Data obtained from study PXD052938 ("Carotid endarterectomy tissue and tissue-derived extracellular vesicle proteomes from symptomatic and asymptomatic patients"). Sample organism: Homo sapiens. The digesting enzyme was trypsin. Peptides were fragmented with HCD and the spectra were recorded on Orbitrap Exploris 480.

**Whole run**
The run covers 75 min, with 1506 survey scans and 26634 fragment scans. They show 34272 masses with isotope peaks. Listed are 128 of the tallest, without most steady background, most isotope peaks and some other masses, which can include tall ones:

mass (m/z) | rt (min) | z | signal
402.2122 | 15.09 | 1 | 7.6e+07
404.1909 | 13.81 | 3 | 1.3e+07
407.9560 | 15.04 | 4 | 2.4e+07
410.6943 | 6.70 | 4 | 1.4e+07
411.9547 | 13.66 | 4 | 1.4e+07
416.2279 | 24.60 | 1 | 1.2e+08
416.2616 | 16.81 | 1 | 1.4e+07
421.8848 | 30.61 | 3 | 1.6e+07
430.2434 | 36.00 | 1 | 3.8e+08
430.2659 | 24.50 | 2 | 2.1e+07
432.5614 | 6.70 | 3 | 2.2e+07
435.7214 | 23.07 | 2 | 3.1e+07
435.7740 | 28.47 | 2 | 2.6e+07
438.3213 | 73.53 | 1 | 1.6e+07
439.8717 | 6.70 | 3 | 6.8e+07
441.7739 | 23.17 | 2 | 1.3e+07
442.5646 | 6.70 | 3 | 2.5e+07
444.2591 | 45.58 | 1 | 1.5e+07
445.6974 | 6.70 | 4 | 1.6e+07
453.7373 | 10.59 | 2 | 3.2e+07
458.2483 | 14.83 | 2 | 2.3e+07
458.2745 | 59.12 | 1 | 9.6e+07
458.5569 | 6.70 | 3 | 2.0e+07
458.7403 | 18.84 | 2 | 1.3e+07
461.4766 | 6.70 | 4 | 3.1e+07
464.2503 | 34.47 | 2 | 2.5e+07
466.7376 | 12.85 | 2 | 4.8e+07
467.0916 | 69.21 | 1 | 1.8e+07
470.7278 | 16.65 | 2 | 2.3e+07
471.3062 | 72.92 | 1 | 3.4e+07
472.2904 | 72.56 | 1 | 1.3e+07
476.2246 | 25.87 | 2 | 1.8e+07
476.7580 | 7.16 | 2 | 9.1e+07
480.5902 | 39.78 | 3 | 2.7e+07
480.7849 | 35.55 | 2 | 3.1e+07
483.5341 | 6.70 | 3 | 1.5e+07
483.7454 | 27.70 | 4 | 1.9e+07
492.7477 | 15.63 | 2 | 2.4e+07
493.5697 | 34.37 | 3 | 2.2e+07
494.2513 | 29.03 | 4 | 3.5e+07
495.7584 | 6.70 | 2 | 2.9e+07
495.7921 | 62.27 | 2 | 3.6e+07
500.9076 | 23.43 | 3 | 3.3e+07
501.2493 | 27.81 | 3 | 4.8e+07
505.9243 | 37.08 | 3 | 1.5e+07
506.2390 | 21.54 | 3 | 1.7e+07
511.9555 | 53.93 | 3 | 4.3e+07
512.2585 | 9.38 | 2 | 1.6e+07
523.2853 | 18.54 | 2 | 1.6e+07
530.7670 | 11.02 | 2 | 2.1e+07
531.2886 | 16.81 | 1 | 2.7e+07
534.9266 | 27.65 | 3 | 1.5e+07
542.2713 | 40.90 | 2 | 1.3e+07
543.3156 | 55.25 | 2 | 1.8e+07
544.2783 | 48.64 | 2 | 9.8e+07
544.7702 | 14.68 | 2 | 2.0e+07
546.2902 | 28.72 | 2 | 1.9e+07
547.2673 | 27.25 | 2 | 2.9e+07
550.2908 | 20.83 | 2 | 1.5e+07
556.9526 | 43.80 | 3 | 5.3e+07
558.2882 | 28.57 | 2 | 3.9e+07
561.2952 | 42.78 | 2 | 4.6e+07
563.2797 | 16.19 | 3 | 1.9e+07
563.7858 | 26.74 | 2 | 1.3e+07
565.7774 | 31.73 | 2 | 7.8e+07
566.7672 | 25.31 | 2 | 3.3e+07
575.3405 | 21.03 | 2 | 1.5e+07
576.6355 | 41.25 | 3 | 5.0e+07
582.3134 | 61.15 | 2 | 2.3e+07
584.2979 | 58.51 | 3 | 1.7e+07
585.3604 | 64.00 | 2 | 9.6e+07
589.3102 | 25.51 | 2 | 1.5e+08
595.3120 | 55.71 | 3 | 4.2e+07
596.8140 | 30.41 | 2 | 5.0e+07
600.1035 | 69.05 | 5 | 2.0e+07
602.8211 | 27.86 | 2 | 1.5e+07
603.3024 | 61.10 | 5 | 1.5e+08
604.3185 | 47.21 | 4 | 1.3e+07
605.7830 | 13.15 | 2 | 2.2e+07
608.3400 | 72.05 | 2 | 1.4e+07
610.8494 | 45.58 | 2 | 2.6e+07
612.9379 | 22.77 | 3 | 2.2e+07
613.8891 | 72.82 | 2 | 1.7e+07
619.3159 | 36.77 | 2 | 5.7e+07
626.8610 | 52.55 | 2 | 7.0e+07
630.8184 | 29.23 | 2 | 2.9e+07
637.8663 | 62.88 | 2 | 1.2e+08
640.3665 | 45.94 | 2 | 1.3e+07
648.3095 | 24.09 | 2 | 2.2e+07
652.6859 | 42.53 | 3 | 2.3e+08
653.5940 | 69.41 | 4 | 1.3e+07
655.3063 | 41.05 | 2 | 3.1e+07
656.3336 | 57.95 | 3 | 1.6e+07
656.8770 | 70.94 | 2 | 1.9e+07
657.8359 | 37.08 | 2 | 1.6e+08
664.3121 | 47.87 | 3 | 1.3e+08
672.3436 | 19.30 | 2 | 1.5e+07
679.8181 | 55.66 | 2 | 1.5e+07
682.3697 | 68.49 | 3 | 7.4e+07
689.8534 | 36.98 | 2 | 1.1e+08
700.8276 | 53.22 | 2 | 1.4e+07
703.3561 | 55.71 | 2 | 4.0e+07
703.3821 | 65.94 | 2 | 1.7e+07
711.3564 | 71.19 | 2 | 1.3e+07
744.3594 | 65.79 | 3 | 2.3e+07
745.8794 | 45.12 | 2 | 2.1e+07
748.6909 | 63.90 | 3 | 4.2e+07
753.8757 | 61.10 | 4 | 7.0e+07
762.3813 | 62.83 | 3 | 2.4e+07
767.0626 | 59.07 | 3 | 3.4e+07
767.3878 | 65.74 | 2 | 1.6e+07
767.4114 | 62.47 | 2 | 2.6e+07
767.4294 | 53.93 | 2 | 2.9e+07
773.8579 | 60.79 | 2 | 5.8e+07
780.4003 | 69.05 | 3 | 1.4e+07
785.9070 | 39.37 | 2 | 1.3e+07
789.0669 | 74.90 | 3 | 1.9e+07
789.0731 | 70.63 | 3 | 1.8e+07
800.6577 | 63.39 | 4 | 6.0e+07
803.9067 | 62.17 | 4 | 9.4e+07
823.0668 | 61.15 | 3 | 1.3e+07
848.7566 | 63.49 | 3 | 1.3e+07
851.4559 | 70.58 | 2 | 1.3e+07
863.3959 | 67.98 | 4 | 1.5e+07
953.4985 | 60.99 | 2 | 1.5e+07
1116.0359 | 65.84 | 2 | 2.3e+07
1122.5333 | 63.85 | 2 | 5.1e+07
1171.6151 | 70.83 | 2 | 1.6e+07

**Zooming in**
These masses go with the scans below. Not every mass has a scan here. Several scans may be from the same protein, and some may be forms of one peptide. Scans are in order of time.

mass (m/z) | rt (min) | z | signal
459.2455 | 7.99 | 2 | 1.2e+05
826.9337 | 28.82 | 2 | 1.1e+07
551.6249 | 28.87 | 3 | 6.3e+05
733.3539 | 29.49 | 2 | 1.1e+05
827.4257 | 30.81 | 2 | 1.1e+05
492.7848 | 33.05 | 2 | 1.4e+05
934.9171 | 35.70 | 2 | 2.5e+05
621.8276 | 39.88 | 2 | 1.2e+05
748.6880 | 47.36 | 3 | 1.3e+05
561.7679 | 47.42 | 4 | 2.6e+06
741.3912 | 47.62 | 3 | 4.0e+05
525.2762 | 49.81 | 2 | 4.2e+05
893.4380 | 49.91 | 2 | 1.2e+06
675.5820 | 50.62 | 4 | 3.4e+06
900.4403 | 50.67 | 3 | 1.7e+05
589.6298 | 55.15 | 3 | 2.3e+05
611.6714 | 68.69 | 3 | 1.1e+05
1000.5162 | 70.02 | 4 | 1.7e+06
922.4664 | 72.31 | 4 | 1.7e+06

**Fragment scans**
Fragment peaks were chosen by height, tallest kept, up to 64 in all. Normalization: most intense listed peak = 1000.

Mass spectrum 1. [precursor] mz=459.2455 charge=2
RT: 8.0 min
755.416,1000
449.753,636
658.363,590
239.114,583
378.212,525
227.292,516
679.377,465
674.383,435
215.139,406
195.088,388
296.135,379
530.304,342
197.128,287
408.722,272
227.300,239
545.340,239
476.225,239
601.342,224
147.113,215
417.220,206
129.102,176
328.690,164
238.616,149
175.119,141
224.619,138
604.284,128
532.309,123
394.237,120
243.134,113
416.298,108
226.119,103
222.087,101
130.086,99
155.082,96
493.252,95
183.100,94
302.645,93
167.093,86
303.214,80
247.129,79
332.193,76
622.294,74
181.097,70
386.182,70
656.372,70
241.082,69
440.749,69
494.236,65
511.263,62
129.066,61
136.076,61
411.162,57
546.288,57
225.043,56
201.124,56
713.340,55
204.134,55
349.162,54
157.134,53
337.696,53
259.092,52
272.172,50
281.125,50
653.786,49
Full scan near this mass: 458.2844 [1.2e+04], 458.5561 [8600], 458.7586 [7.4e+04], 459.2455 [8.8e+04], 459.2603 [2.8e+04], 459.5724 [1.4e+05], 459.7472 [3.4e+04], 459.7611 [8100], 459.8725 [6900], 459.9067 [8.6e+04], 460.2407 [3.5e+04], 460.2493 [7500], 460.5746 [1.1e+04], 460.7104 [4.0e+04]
Peptide call: THFTVNAK (prob. 0.98)
Peak identities:
mz,ion
147.113,y1 +K
332.193,y3 +NA
532.309,y5 +TV
679.377,y6 +F
408.722,y7++ +H
239.114,b2 +TH
386.182,b3 +F
129.102,y1-H2O
130.086,y1-NH3
201.124,y2-NH3

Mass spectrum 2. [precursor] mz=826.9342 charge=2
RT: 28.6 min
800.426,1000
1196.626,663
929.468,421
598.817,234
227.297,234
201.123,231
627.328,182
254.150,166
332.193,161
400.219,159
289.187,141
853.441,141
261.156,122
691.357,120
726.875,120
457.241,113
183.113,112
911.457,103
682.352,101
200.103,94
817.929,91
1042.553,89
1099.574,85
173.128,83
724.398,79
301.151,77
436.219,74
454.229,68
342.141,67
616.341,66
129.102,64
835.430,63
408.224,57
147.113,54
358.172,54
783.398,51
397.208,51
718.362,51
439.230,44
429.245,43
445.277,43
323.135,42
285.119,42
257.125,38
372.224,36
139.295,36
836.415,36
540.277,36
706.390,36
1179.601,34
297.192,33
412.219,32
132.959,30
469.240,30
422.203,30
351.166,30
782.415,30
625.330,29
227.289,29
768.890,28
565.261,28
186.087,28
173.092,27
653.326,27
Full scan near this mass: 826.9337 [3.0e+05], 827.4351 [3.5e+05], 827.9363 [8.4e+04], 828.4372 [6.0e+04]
Peptide call: VTAQGPGLEPSGNIANK (prob. 0.99)
Peak identities:
mz,ion
147.113,y1 +K
261.156,y2 +N
332.193,y3 +A
445.277,y4 +I
616.341,y6 +GN
800.426,y8 +PS
929.468,y9 +E
1042.553,y10 +L
1099.574,y11 +G
1196.626,y12 +P
598.817,y12++
627.328,y13++ +G
691.357,y14++ +Q
726.875,y15++ +A
201.123,b2 +VT
400.219,b4 +AQ
457.241,b5 +G
724.398,b8 +PGL
853.441,b9 +E
129.102,y1-H2O
782.415,y8-H2O
783.398,y8-NH3
911.457,y9-H2O
1179.601,y12-NH3
682.352,y14-H2O++
718.362,y15-NH3++
768.890,y16-NH3++
183.113,b2-H2O
254.150,b3-H2O
439.230,b5-H2O
706.390,b8-H2O
835.430,b9-H2O
836.415,b9-NH3
173.128,a2
372.224,a4
429.245,a5
817.929,parent-H2O++
173.092,int(TA)
186.087,int(QG)
200.103,int(AQ)
257.125,int(AQG)
301.151,int(TAQ)
358.172,int(TAQG)
397.208,int(PGLE)
469.240,int(PSGNI)
540.277,int(PSGNIA)

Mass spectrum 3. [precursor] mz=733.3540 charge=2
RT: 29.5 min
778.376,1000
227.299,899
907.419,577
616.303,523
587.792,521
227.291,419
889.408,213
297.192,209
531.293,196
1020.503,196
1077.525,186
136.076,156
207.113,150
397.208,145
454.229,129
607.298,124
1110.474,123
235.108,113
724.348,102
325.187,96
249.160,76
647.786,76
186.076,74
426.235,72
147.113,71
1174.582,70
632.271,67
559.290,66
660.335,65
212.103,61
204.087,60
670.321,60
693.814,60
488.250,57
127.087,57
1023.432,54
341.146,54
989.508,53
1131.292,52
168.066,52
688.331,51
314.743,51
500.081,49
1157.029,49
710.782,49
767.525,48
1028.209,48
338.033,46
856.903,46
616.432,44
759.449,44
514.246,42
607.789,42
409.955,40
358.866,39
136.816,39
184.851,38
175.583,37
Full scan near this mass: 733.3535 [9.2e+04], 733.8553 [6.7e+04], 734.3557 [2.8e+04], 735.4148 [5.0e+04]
Peptide call: AYGPGIEP[+15.9949]TGNM[+15.9949]VK (prob. 0.70)
Peak identities:
mz,ion
147.113,y1 +K
778.376,y7
907.419,y8 +E
1020.503,y9 +I
1077.525,y10 +G
1174.582,y11 +P
587.792,y11++
616.303,y12++ +G
235.108,b2 +AY
559.290,b6
688.331,b7 +E
889.408,y8-H2O
607.298,y12-H2O++
607.789,y12-NH3++
670.321,b7-H2O
207.113,a2
531.293,a6
660.335,a7
724.348,parent-H2O++
212.103,int(GPG)
325.187,int(GPGI)
397.208,int(PGIE)
632.271,int(P[+15.9949]TGNM[+15.9949]V)
136.076,immonium Y

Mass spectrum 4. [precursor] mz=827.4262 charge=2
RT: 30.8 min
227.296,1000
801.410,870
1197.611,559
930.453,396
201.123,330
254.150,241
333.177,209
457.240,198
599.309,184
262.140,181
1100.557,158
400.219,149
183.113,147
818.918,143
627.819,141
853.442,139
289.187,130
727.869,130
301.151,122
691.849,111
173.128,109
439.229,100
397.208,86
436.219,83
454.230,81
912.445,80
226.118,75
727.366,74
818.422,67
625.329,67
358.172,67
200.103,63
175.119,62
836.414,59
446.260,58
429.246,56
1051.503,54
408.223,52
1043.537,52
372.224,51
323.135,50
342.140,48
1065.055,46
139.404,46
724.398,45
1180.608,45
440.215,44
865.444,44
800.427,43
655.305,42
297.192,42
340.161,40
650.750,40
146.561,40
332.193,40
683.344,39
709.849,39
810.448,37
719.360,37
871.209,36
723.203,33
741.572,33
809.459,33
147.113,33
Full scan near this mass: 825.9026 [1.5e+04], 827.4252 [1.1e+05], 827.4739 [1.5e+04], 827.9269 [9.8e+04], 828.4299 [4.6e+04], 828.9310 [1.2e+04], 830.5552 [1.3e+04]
Compared with scan 2, the neutral mass is about 0.98 Da heavier. The peaks in common include that scan's b2, b4, b5, b8, b9 and y1. Moved by the same mass: scan 2's y2 to 262.140, y3 to 333.177, y4 to 446.260, y8 to 801.410, y9 to 930.453.
Peptide call: VTAQGPGLEPSGNIAN[+0.9840]K (prob. 0.99)
Peak identities:
mz,ion
147.113,y1 +K
262.140,y2 +N[+0.9840]
333.177,y3 +A
446.260,y4 +I
801.410,y8
930.453,y9 +E
1043.537,y10 +L
1100.557,y11 +G
1197.611,y12 +P
599.309,y12++
627.819,y13++ +G
691.849,y14++ +Q
727.366,y15++ +A
201.123,b2 +VT
400.219,b4 +AQ
457.240,b5 +G
724.398,b8 +PGL
853.442,b9 +E
912.445,y9-H2O
183.113,b2-H2O
254.150,b3-H2O
439.229,b5-H2O
440.215,b5-NH3
836.414,b9-NH3
173.128,a2
372.224,a4
429.246,a5
818.422,parent-H2O++
818.918,parent-NH3++
200.103,int(AQ)
301.151,int(TAQ)
340.161,int(QGPG)
358.172,int(TAQG)
397.208,int(PGLE)
727.869,y15++ M+1

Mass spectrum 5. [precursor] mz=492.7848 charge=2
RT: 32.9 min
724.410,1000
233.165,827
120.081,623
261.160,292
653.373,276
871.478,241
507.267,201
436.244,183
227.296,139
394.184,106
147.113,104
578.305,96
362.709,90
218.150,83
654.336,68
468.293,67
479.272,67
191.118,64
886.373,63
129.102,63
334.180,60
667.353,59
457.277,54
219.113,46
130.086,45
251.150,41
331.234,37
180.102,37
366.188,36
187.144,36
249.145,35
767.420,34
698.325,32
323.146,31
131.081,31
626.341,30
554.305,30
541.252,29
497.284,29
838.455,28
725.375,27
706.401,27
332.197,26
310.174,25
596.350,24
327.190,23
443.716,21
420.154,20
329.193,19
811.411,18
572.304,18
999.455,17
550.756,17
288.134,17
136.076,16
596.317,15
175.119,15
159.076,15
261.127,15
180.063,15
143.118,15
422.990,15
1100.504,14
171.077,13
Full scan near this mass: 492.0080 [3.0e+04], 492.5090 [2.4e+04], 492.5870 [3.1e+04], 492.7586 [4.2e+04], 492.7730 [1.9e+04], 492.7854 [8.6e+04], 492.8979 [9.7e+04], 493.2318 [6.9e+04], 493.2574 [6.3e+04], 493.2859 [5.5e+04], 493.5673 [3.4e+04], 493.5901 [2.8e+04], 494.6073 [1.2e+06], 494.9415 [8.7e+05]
Peptide call: LFAGQHIAK (prob. 0.99)
Peak identities:
mz,ion
147.113,y1 +K
218.150,y2 +A
331.234,y3 +I
468.293,y4 +H
596.350,y5 +Q
653.373,y6 +G
327.190,y6++
724.410,y7 +A
362.709,y7++
871.478,y8 +F
436.244,y8++
261.160,b2 +LF
332.197,b3 +A
654.336,b6 +GQH
767.420,b7 +I
838.455,b8 +A
129.102,y1-H2O
130.086,y1-NH3
233.165,a2
626.341,a6
191.118,int(FA-CO)
219.113,int(FA)
251.150,int(HI)
323.146,int(GQH)
394.184,int(AGQH)
120.081,immonium F

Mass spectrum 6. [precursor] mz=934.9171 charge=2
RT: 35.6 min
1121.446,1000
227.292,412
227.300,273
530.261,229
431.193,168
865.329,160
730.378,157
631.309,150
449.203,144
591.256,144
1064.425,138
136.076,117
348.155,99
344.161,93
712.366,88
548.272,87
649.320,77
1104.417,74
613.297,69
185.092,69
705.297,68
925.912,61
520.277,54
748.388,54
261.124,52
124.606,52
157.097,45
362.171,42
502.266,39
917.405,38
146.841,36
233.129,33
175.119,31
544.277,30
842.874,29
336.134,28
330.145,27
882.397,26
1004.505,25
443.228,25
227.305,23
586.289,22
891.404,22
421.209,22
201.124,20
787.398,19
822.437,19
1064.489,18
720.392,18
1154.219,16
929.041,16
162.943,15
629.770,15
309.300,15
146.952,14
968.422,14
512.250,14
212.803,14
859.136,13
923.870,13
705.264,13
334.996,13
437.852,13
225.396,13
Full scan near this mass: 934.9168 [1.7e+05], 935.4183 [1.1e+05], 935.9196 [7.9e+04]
Peptide call: SPYTVTVGQAC[+57.0215]N[+0.9840]PSAC[+57.0215]R (prob. 0.55); else SPYTVTVGQAC[+57.0215]NPSAC[+57.0215]R[+0.9840] (prob. 0.10)
Peak identities, assuming the first:
mz,ion
175.119,y1 +R
705.297,y6
865.329,y7 +C[+57.0215]
1064.425,y9 +QA
1121.446,y10 +G
842.874,y15++
891.404,y16++ +P
185.092,b2 +SP
348.155,b3 +Y
449.203,b4 +T
548.272,b5 +V
649.320,b6 +T
748.388,b7 +V
1004.505,b10 +GQA
1104.417,y10-NH3
882.397,y16-H2O++
330.145,b3-H2O
431.193,b4-H2O
530.261,b5-H2O
631.309,b6-H2O
730.378,b7-H2O
787.398,b8-H2O
157.097,a2
421.209,a4
520.277,a5
720.392,a7
925.912,parent-H2O++
201.124,int(TV)
233.129,int(PY-CO)
261.124,int(PY)
344.161,int(PYT-H2O)
362.171,int(PYT)
136.076,immonium Y

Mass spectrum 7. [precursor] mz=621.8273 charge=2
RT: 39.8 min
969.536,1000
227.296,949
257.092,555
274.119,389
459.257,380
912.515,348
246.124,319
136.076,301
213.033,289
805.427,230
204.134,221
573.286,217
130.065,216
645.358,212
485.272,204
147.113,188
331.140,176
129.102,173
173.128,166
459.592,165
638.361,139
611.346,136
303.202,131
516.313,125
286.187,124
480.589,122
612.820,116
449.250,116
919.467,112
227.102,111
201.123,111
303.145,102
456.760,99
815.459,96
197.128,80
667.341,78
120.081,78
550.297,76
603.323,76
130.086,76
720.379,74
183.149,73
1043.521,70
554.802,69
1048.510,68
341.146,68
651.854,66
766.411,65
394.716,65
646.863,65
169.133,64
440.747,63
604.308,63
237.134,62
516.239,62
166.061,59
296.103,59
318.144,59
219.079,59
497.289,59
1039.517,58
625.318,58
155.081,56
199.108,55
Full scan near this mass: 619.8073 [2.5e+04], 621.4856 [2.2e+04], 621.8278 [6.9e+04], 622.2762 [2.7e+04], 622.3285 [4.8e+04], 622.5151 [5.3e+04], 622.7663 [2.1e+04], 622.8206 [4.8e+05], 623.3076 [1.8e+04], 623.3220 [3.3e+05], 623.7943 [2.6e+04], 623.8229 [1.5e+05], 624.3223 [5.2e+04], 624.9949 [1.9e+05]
Peptide call: AW[+15.9949]GPGLEGGVVGK (prob. 0.75)
Peak identities:
mz,ion
147.113,y1 +K
204.134,y2 +G
303.202,y3 +V
516.313,y6 +GGV
645.358,y7 +E
815.459,y9 +GL
912.515,y10 +P
456.760,y10++
969.536,y11 +G
485.272,y11++
274.119,b2 +AW[+15.9949]
331.140,b3 +G
1039.517,b11
129.102,y1-H2O
130.086,y1-NH3
246.124,a2
303.145,a3
612.820,parent-H2O++

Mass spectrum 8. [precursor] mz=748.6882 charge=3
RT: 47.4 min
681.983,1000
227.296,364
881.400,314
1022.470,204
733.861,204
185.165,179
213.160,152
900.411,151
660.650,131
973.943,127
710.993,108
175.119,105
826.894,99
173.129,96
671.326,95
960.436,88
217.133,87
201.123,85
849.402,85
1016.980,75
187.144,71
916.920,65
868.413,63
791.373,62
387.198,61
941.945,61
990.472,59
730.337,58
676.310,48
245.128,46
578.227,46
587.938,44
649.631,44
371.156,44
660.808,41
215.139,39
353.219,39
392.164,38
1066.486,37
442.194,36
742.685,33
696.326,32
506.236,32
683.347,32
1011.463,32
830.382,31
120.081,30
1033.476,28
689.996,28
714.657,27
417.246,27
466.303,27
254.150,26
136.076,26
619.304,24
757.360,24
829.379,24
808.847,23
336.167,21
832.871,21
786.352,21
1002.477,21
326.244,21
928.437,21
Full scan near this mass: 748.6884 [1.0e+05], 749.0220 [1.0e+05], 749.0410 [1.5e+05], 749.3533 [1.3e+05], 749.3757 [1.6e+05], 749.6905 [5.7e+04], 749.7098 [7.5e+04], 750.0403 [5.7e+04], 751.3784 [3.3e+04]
Peptide call: LSPFM[+15.9949]ADIRDAPQDFHPDR (prob. 0.99)
Peak identities:
mz,ion
175.119,y1 +R
387.198,y3 +PD
671.326,y5 +FH
336.167,y5++
786.352,y6 +D
1011.463,y8 +PQ
506.236,y8++
733.861,y12++
791.373,y13++ +D
826.894,y14++ +A
900.411,y15++ +M[+15.9949]
973.943,y16++ +F
649.631,y16+++
1022.470,y17++ +P
681.983,y17+++
710.993,y18+++ +S
201.123,b2 +LS
868.413,y15-CH4SO++
941.945,y16-CH4SO++
990.472,y17-CH4SO++
173.129,a2
742.685,parent-H2O+++
392.164,int(PFM[+15.9949])
578.227,int(PFM[+15.9949]AD)
120.081,immonium F

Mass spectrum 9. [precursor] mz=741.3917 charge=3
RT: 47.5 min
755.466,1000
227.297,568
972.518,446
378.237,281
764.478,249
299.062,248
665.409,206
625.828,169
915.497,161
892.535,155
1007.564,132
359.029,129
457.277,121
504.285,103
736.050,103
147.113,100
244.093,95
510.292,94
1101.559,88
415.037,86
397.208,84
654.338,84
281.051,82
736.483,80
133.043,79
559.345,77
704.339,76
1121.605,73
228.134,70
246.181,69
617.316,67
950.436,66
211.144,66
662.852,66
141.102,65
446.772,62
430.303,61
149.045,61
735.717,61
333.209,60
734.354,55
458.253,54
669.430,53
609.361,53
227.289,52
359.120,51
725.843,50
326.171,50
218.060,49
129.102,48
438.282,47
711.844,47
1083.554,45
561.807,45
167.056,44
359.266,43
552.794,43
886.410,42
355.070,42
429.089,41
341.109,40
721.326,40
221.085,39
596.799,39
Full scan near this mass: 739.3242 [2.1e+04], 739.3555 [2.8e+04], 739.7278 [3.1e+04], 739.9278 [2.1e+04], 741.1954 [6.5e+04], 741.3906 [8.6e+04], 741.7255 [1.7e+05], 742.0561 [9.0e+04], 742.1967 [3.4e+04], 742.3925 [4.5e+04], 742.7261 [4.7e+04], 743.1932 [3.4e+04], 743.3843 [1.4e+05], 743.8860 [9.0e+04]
Peptide call: APLRVQVQDNEGC[+57.0215]PVEALVK (prob. 0.99)
Peak identities:
mz,ion
147.113,y1 +K
246.181,y2 +V
359.266,y3 +L
430.303,y4 +A
559.345,y5 +E
755.466,y7 +PV
378.237,y7++
915.497,y8 +C[+57.0215]
458.253,y8++
972.518,y9 +G
1101.559,y10 +E
438.282,b4
665.409,b6 +VQ
333.209,b6++
764.478,b7 +V
892.535,b8 +Q
446.772,b8++
1007.564,b9 +D
504.285,b9++
1121.605,b10 +N
625.828,b11++ +E
654.338,b12++ +G
734.354,b13++ +C[+57.0215]
129.102,y1-H2O
1083.554,y10-H2O
552.794,b10-NH3++
617.316,b11-NH3++
725.843,b13-NH3++
141.102,a2
736.483,a7
735.717,parent-NH3+++
211.144,int(PL)
218.060,int(GC[+57.0215])
228.134,int(VQ)
244.093,int(QD)
326.171,int(PVE)
341.109,int(DNE-H2O)
359.120,int(DNE)
397.208,int(PVEA)
510.292,int(PVEAL)
609.361,int(PVEALV)
133.043,immonium C(cam)
736.050,parent-NH3+++ M+1

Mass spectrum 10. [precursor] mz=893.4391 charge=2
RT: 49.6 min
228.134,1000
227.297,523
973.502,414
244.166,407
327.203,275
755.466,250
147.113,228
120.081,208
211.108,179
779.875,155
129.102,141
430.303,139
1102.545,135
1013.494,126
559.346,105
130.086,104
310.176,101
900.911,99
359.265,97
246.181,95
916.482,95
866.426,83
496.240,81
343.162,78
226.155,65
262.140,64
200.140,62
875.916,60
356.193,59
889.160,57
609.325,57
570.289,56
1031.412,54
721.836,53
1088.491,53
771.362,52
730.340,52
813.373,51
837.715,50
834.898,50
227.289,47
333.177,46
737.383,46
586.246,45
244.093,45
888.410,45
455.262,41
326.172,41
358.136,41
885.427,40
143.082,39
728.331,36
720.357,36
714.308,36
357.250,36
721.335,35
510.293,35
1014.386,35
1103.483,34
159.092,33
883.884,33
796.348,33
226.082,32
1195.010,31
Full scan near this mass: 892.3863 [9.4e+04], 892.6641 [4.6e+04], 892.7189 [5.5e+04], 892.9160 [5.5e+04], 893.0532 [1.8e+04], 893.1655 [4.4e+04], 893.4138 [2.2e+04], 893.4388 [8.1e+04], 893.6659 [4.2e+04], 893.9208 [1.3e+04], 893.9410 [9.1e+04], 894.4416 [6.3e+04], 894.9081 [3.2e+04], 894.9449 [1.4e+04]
Peptide call: not identified

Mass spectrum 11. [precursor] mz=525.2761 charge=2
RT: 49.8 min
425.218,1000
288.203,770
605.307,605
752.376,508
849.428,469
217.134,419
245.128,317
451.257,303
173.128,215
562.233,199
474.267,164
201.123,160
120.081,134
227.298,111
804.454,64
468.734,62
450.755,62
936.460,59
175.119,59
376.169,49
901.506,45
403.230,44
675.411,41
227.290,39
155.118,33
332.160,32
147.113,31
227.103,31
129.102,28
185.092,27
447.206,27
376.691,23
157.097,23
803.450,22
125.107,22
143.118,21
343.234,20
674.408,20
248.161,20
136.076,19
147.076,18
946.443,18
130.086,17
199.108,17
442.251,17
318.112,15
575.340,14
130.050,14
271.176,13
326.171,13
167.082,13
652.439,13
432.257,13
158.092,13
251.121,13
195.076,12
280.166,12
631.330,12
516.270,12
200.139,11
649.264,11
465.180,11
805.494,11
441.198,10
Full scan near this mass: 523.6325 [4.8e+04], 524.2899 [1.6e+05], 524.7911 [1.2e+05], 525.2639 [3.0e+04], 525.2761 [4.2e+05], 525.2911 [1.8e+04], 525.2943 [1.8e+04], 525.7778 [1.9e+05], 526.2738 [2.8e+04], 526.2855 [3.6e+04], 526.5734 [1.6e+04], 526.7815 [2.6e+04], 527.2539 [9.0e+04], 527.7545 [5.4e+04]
Relative to scan 8, the neutral mass is about 1194.51 Da lighter. Shared peaks include scan 8's b2 and y1. Moved by the same mass, divided by the ion's charge: that scan's y16++ to 376.691 (y6++ here), y17++ to 425.218 (y7++ here).
Peptide call: LSPFMADIR (prob. 0.99)
Peak identities:
mz,ion
175.119,y1 +R
288.203,y2 +I
403.230,y3 +D
474.267,y4 +A
605.307,y5 +M
752.376,y6 +F
376.691,y6++
849.428,y7 +P
425.218,y7++
936.460,y8 +S
468.734,y8++
201.123,b2 +LS
158.092,y1-NH3
271.176,y2-NH3
280.166,b3-H2O
173.128,a2
516.270,parent-H2O++
157.097,int(SP-CO)
167.082,int(SP-H2O)
185.092,int(SP)
217.134,int(PF-CO)
245.128,int(PF)
318.112,int(MAD)
332.160,int(SPF)
376.169,int(PFM)
447.206,int(PFMA)
465.180,int(FMAD)
562.233,int(PFMAD)
120.081,immonium F

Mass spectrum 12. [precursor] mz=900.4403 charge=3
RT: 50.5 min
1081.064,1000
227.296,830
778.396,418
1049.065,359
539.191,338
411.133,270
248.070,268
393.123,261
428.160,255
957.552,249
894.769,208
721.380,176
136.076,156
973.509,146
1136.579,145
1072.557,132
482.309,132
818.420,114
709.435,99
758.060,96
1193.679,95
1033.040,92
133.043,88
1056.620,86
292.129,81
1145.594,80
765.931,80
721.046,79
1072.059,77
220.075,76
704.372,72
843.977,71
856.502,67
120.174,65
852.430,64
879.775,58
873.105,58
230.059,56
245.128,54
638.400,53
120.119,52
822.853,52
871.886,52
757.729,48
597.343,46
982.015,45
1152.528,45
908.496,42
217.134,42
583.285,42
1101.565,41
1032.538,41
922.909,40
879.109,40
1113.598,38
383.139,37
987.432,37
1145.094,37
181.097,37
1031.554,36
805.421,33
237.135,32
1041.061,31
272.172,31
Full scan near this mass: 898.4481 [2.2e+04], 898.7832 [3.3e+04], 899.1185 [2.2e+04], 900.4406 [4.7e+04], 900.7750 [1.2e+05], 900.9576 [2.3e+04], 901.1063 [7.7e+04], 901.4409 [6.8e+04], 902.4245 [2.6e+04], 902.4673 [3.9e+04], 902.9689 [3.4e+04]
Peptide call: C[+57.0215]SYQPTM[+15.9949]EGVHTVHVTFAGVPIPR (prob. 0.99)
Peak identities:
mz,ion
272.172,y2 +PR
482.309,y4 +PI
638.400,y6 +GV
709.435,y7 +A
856.502,y8 +F
957.552,y9 +T
1056.620,y10 +V
1193.679,y11 +H
597.343,y11++
765.931,y14++ +HTV
843.977,y16++ +GV
908.496,y17++ +E
982.015,y18++ +M[+15.9949]
1032.538,y19++ +T
1081.064,y20++ +P
1145.094,y21++ +Q
248.070,b2 +C[+57.0215]S
411.133,b3 +Y
539.191,b4 +Q
871.886,b15++
973.509,y18-NH3++
1049.065,y20-CH4SO++
1072.059,y20-H2O++
1072.557,y20-NH3++
1136.579,y21-NH3++
230.059,b2-H2O
393.123,b3-H2O
987.432,b17-NH3++
133.043,a1
220.075,a2
383.139,a3
879.109,parent-CH4SO+++
894.769,parent-NH3+++
237.135,int(VH)
292.129,int(YQ)
136.076,immonium Y
1033.040,y19++ M+1
1145.594,y21++ M+1

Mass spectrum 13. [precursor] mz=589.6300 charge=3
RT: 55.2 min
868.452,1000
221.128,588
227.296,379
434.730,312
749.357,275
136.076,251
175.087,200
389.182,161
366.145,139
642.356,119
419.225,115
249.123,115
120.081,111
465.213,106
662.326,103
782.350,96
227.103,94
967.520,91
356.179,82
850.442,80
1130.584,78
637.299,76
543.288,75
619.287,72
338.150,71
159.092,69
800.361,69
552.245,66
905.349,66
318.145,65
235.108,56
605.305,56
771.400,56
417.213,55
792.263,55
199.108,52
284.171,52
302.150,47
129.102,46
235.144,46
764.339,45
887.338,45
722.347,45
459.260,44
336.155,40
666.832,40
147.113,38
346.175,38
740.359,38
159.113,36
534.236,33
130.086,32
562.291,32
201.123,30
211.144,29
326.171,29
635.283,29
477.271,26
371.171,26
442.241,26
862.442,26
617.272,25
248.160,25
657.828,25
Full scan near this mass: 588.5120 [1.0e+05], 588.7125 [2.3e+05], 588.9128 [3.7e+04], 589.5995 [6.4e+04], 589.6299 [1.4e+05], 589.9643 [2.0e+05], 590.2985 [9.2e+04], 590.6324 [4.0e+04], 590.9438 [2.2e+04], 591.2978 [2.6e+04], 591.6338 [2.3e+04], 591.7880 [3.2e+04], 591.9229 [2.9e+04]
Peptide call: TFSVW[+15.9949]YVPEVTGTHK (prob. 0.90)
Peak identities:
mz,ion
147.113,y1 +K
284.171,y2 +H
442.241,y4 +GT
543.288,y5 +T
642.356,y6 +V
771.400,y7 +E
868.452,y8 +P
434.730,y8++
967.520,y9 +V
1130.584,y10 +Y
666.832,y11++ +W[+15.9949]
249.123,b2 +TF
336.155,b3 +S
637.299,b5 +VW[+15.9949]
800.361,b6 +Y
129.102,y1-H2O
130.086,y1-NH3
850.442,y8-H2O
657.828,y11-H2O++
318.145,b3-H2O
417.213,b4-H2O
619.287,b5-H2O
782.350,b6-H2O
221.128,a2
199.108,int(PE-CO)
201.123,int(VT)
227.103,int(PE)
235.108,int(FS)
302.150,int(VW[+15.9949])
326.171,int(VPE)
338.150,int(W[+15.9949]Y-CO)
366.145,int(W[+15.9949]Y)
371.171,int(SVW[+15.9949]-H2O)
389.182,int(SVW[+15.9949])
465.213,int(VW[+15.9949]Y)
552.245,int(SVW[+15.9949]Y)
120.081,immonium F
136.076,immonium Y
159.092,immonium W

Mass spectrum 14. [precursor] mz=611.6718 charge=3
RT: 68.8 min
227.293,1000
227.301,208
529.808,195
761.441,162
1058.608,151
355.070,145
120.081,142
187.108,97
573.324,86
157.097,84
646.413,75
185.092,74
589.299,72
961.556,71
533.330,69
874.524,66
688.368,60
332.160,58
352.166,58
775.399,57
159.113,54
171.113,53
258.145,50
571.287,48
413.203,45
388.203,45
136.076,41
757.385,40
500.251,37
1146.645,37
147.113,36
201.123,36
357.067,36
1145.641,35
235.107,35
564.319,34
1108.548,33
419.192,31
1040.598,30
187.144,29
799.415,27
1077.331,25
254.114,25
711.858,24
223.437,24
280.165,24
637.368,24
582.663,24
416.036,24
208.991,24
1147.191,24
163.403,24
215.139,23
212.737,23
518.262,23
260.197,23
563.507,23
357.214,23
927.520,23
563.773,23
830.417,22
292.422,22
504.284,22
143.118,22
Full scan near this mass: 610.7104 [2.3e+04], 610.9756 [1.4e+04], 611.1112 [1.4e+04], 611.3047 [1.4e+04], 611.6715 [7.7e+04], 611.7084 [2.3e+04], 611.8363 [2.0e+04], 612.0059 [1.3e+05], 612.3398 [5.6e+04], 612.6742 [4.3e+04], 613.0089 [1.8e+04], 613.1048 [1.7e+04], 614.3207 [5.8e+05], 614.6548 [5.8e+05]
Peptide call: SPFSVAVSPSLDLSK[+58.0055]IK (prob. 0.70)
Peak identities:
mz,ion
147.113,y1 +K
260.197,y2 +I
533.330,y4 +SK[+58.0055]
646.413,y5 +L
761.441,y6 +D
874.524,y7 +L
961.556,y8 +S
1058.608,y9 +P
529.808,y9++
1145.641,y10 +S
573.324,y10++
582.663,y16+++
185.092,b2 +SP
332.160,b3 +F
419.192,b4 +S
518.262,b5 +V
589.299,b6 +A
688.368,b7 +V
775.399,b8 +S
215.139,y3-NH3++
1040.598,y9-H2O
564.319,y10-H2O++
500.251,b5-H2O
571.287,b6-H2O
757.385,b8-H2O
157.097,a2
143.118,int(VA-CO)
159.113,int(SV-CO)
171.113,int(VA)
187.108,int(SV)
201.123,int(SL)
235.107,int(FS)
258.145,int(SVA)
357.214,int(SVAV)
413.203,int(PSLD)
120.081,immonium F
1146.645,y10 M+1

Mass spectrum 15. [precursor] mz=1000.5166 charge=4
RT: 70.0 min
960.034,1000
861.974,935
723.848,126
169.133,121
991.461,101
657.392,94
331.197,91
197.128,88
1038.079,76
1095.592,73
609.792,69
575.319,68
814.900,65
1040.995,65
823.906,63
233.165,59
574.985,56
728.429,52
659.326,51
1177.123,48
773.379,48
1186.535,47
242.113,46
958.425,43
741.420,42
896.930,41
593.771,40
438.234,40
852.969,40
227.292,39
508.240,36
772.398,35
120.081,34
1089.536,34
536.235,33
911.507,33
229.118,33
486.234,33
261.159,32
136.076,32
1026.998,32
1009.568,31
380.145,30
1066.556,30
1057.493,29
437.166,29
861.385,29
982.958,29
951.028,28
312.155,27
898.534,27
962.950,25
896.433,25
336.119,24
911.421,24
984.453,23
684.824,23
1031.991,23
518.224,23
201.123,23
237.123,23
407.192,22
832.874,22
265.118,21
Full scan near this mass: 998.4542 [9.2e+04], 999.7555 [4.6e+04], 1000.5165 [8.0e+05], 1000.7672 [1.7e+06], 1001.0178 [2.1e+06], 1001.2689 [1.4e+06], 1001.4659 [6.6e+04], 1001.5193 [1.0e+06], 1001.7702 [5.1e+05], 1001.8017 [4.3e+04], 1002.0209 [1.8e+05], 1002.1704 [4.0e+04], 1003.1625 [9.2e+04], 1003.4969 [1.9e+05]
Peptide call: FLPREEGPYEVEVTYDGVPVPGSPFPLEAVAPTKPSK (prob. 0.99)
Peak identities:
mz,ion
331.197,y3 +PSK
657.392,y6 +PTK
728.429,y7 +A
898.534,y9 +AV
741.420,y14++
861.974,y17++ +PGS
574.985,y17+++
911.507,y18++ +V
960.034,y19++ +P
1009.568,y20++ +V
1038.079,y21++ +G
1095.592,y22++ +D
1177.123,y23++ +Y
261.159,b2 +FL
772.398,b6
1089.536,b9 +GPY
609.792,b10++ +E
659.326,b11++ +V
723.848,b12++ +E
773.379,b13++ +V
823.906,b14++ +T
962.950,b16++ +YD
991.461,b17++ +G
1040.995,b18++ +V
852.969,y17-H2O++
951.028,y19-H2O++
814.900,b14-H2O++
896.433,b15-H2O++
896.930,b15-NH3++
1031.991,b18-H2O++
233.165,a2
169.133,int(VP-CO)
197.128,int(VP)
201.123,int(VT)
229.118,int(EV)
237.123,int(TY-CO)
242.113,int(PGS)
265.118,int(TY)
336.119,int(YDG)
380.145,int(TYD)
437.166,int(TYDG)
438.234,int(PVPGS)
486.234,int(PGSPF)
120.081,immonium F
136.076,immonium Y
575.319,y17+++ M+1

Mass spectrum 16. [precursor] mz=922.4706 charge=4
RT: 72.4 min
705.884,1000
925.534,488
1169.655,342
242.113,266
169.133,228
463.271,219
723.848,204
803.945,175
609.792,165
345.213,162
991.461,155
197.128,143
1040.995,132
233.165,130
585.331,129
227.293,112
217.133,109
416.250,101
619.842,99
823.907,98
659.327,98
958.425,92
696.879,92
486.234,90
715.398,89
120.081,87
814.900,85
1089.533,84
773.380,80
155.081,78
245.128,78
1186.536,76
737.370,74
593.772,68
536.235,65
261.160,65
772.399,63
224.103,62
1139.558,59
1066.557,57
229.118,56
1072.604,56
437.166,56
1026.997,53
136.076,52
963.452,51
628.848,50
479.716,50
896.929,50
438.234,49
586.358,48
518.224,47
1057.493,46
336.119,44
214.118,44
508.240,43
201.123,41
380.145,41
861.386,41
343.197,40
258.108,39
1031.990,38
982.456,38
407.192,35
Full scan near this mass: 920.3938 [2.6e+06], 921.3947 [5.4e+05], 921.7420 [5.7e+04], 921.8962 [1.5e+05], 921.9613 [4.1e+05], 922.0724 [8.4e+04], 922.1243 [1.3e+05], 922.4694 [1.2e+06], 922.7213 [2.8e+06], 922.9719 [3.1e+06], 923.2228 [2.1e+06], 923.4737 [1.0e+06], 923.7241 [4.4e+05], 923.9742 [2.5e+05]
Relative to scan 15, this peptide measures about 312.18 Da lighter. Shared peaks include scan 15's b9, b10++, b11++, b12++, b13++, b14++, b17++ and b18++. Shifted by that mass, divided by the ion's charge: scan 15's y6 to 345.213 (y3 here), y7 to 416.250 (y4 here), y9 to 586.358 (y6 here), y14++ to 585.331 (y11++ here), y17++ to 705.884 (y14++ here).
Peptide call: FLPREEGPYEVEVTYDGVPVPGSPFPLEAVAPTK (prob. 0.99)
Peak identities:
mz,ion
345.213,y3 +PTK
416.250,y4 +A
586.358,y6 +AV
715.398,y7 +E
925.534,y9 +PL
463.271,y9++
1072.604,y10 +F
1169.655,y11 +P
585.331,y11++
628.848,y12++ +S
705.884,y14++ +PG
803.945,y16++ +PV
261.160,b2 +FL
772.399,b6
1089.533,b9 +GPY
609.792,b10++ +E
659.327,b11++ +V
723.848,b12++ +E
773.380,b13++ +V
823.907,b14++ +T
991.461,b17++ +YDG
1040.995,b18++ +V
619.842,y12-H2O++
696.879,y14-H2O++
814.900,b14-H2O++
896.929,b15-NH3++
982.456,b17-H2O++
1031.990,b18-H2O++
233.165,a2
155.081,int(GP)
169.133,int(VP-CO)
197.128,int(VP)
201.123,int(VT)
217.133,int(PF-CO)
224.103,int(PGS-H2O)
229.118,int(EV)
242.113,int(PGS)
245.128,int(PF)
336.119,int(YDG)
380.145,int(TYD)
437.166,int(TYDG)
438.234,int(PVPGS)
486.234,int(PGSPF)
120.081,immonium F
136.076,immonium Y

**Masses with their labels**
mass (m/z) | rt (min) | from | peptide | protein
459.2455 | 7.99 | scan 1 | THFTVNAK | FLNA
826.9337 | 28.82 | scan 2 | VTAQGPGLEPSGNIANK | FLNA
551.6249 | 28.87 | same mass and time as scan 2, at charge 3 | VTAQGPGLEPSGNIANK | FLNA
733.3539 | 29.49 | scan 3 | AYGPGIEP[+15.9949]TGNM[+15.9949]VK (uncertain) | FLNA, if the peptide is right
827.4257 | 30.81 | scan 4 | VTAQGPGLEPSGNIAN[+0.9840]K | FLNA
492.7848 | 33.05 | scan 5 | LFAGQHIAK | FLNA
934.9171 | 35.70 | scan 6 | SPYTVTVGQAC[+57.0215]N[+0.9840]PSAC[+57.0215]R (uncertain) | FLNA, if the peptide is right
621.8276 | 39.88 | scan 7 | AW[+15.9949]GPGLEGGVVGK (uncertain) | FLNA, if the peptide is right
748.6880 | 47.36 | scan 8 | LSPFM[+15.9949]ADIRDAPQDFHPDR | FLNA
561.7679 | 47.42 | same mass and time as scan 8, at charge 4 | LSPFM[+15.9949]ADIRDAPQDFHPDR | FLNA
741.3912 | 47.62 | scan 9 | APLRVQVQDNEGC[+57.0215]PVEALVK | FLNA
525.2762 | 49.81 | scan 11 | LSPFMADIR | FLNA
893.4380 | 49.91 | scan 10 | no label | -
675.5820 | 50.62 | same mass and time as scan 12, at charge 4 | C[+57.0215]SYQPTM[+15.9949]EGVHTVHVTFAGVPIPR | FLNA
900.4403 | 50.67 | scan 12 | C[+57.0215]SYQPTM[+15.9949]EGVHTVHVTFAGVPIPR | FLNA
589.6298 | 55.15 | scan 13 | TFSVW[+15.9949]YVPEVTGTHK | FLNA
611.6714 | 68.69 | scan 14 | SPFSVAVSPSLDLSK[+58.0055]IK (uncertain) | FLNA, if the peptide is right
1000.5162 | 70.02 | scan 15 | FLPREEGPYEVEVTYDGVPVPGSPFPLEAVAPTKPSK | FLNA
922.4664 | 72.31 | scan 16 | FLPREEGPYEVEVTYDGVPVPGSPFPLEAVAPTK | FLNA

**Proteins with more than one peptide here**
- Scans 1, 2, 4, 5, 8, 9, 11, 12, 13, 15 and 16: 10 peptides of Filamin-A (FLNA, P21333). These scans cover residues 341-355, 359-367, 384-400, 444-467, 656-674, 705-724, 893-900 and 1033-1069 of its 2647 residues. Scans 3, 6, 7 and 14 may belong here too.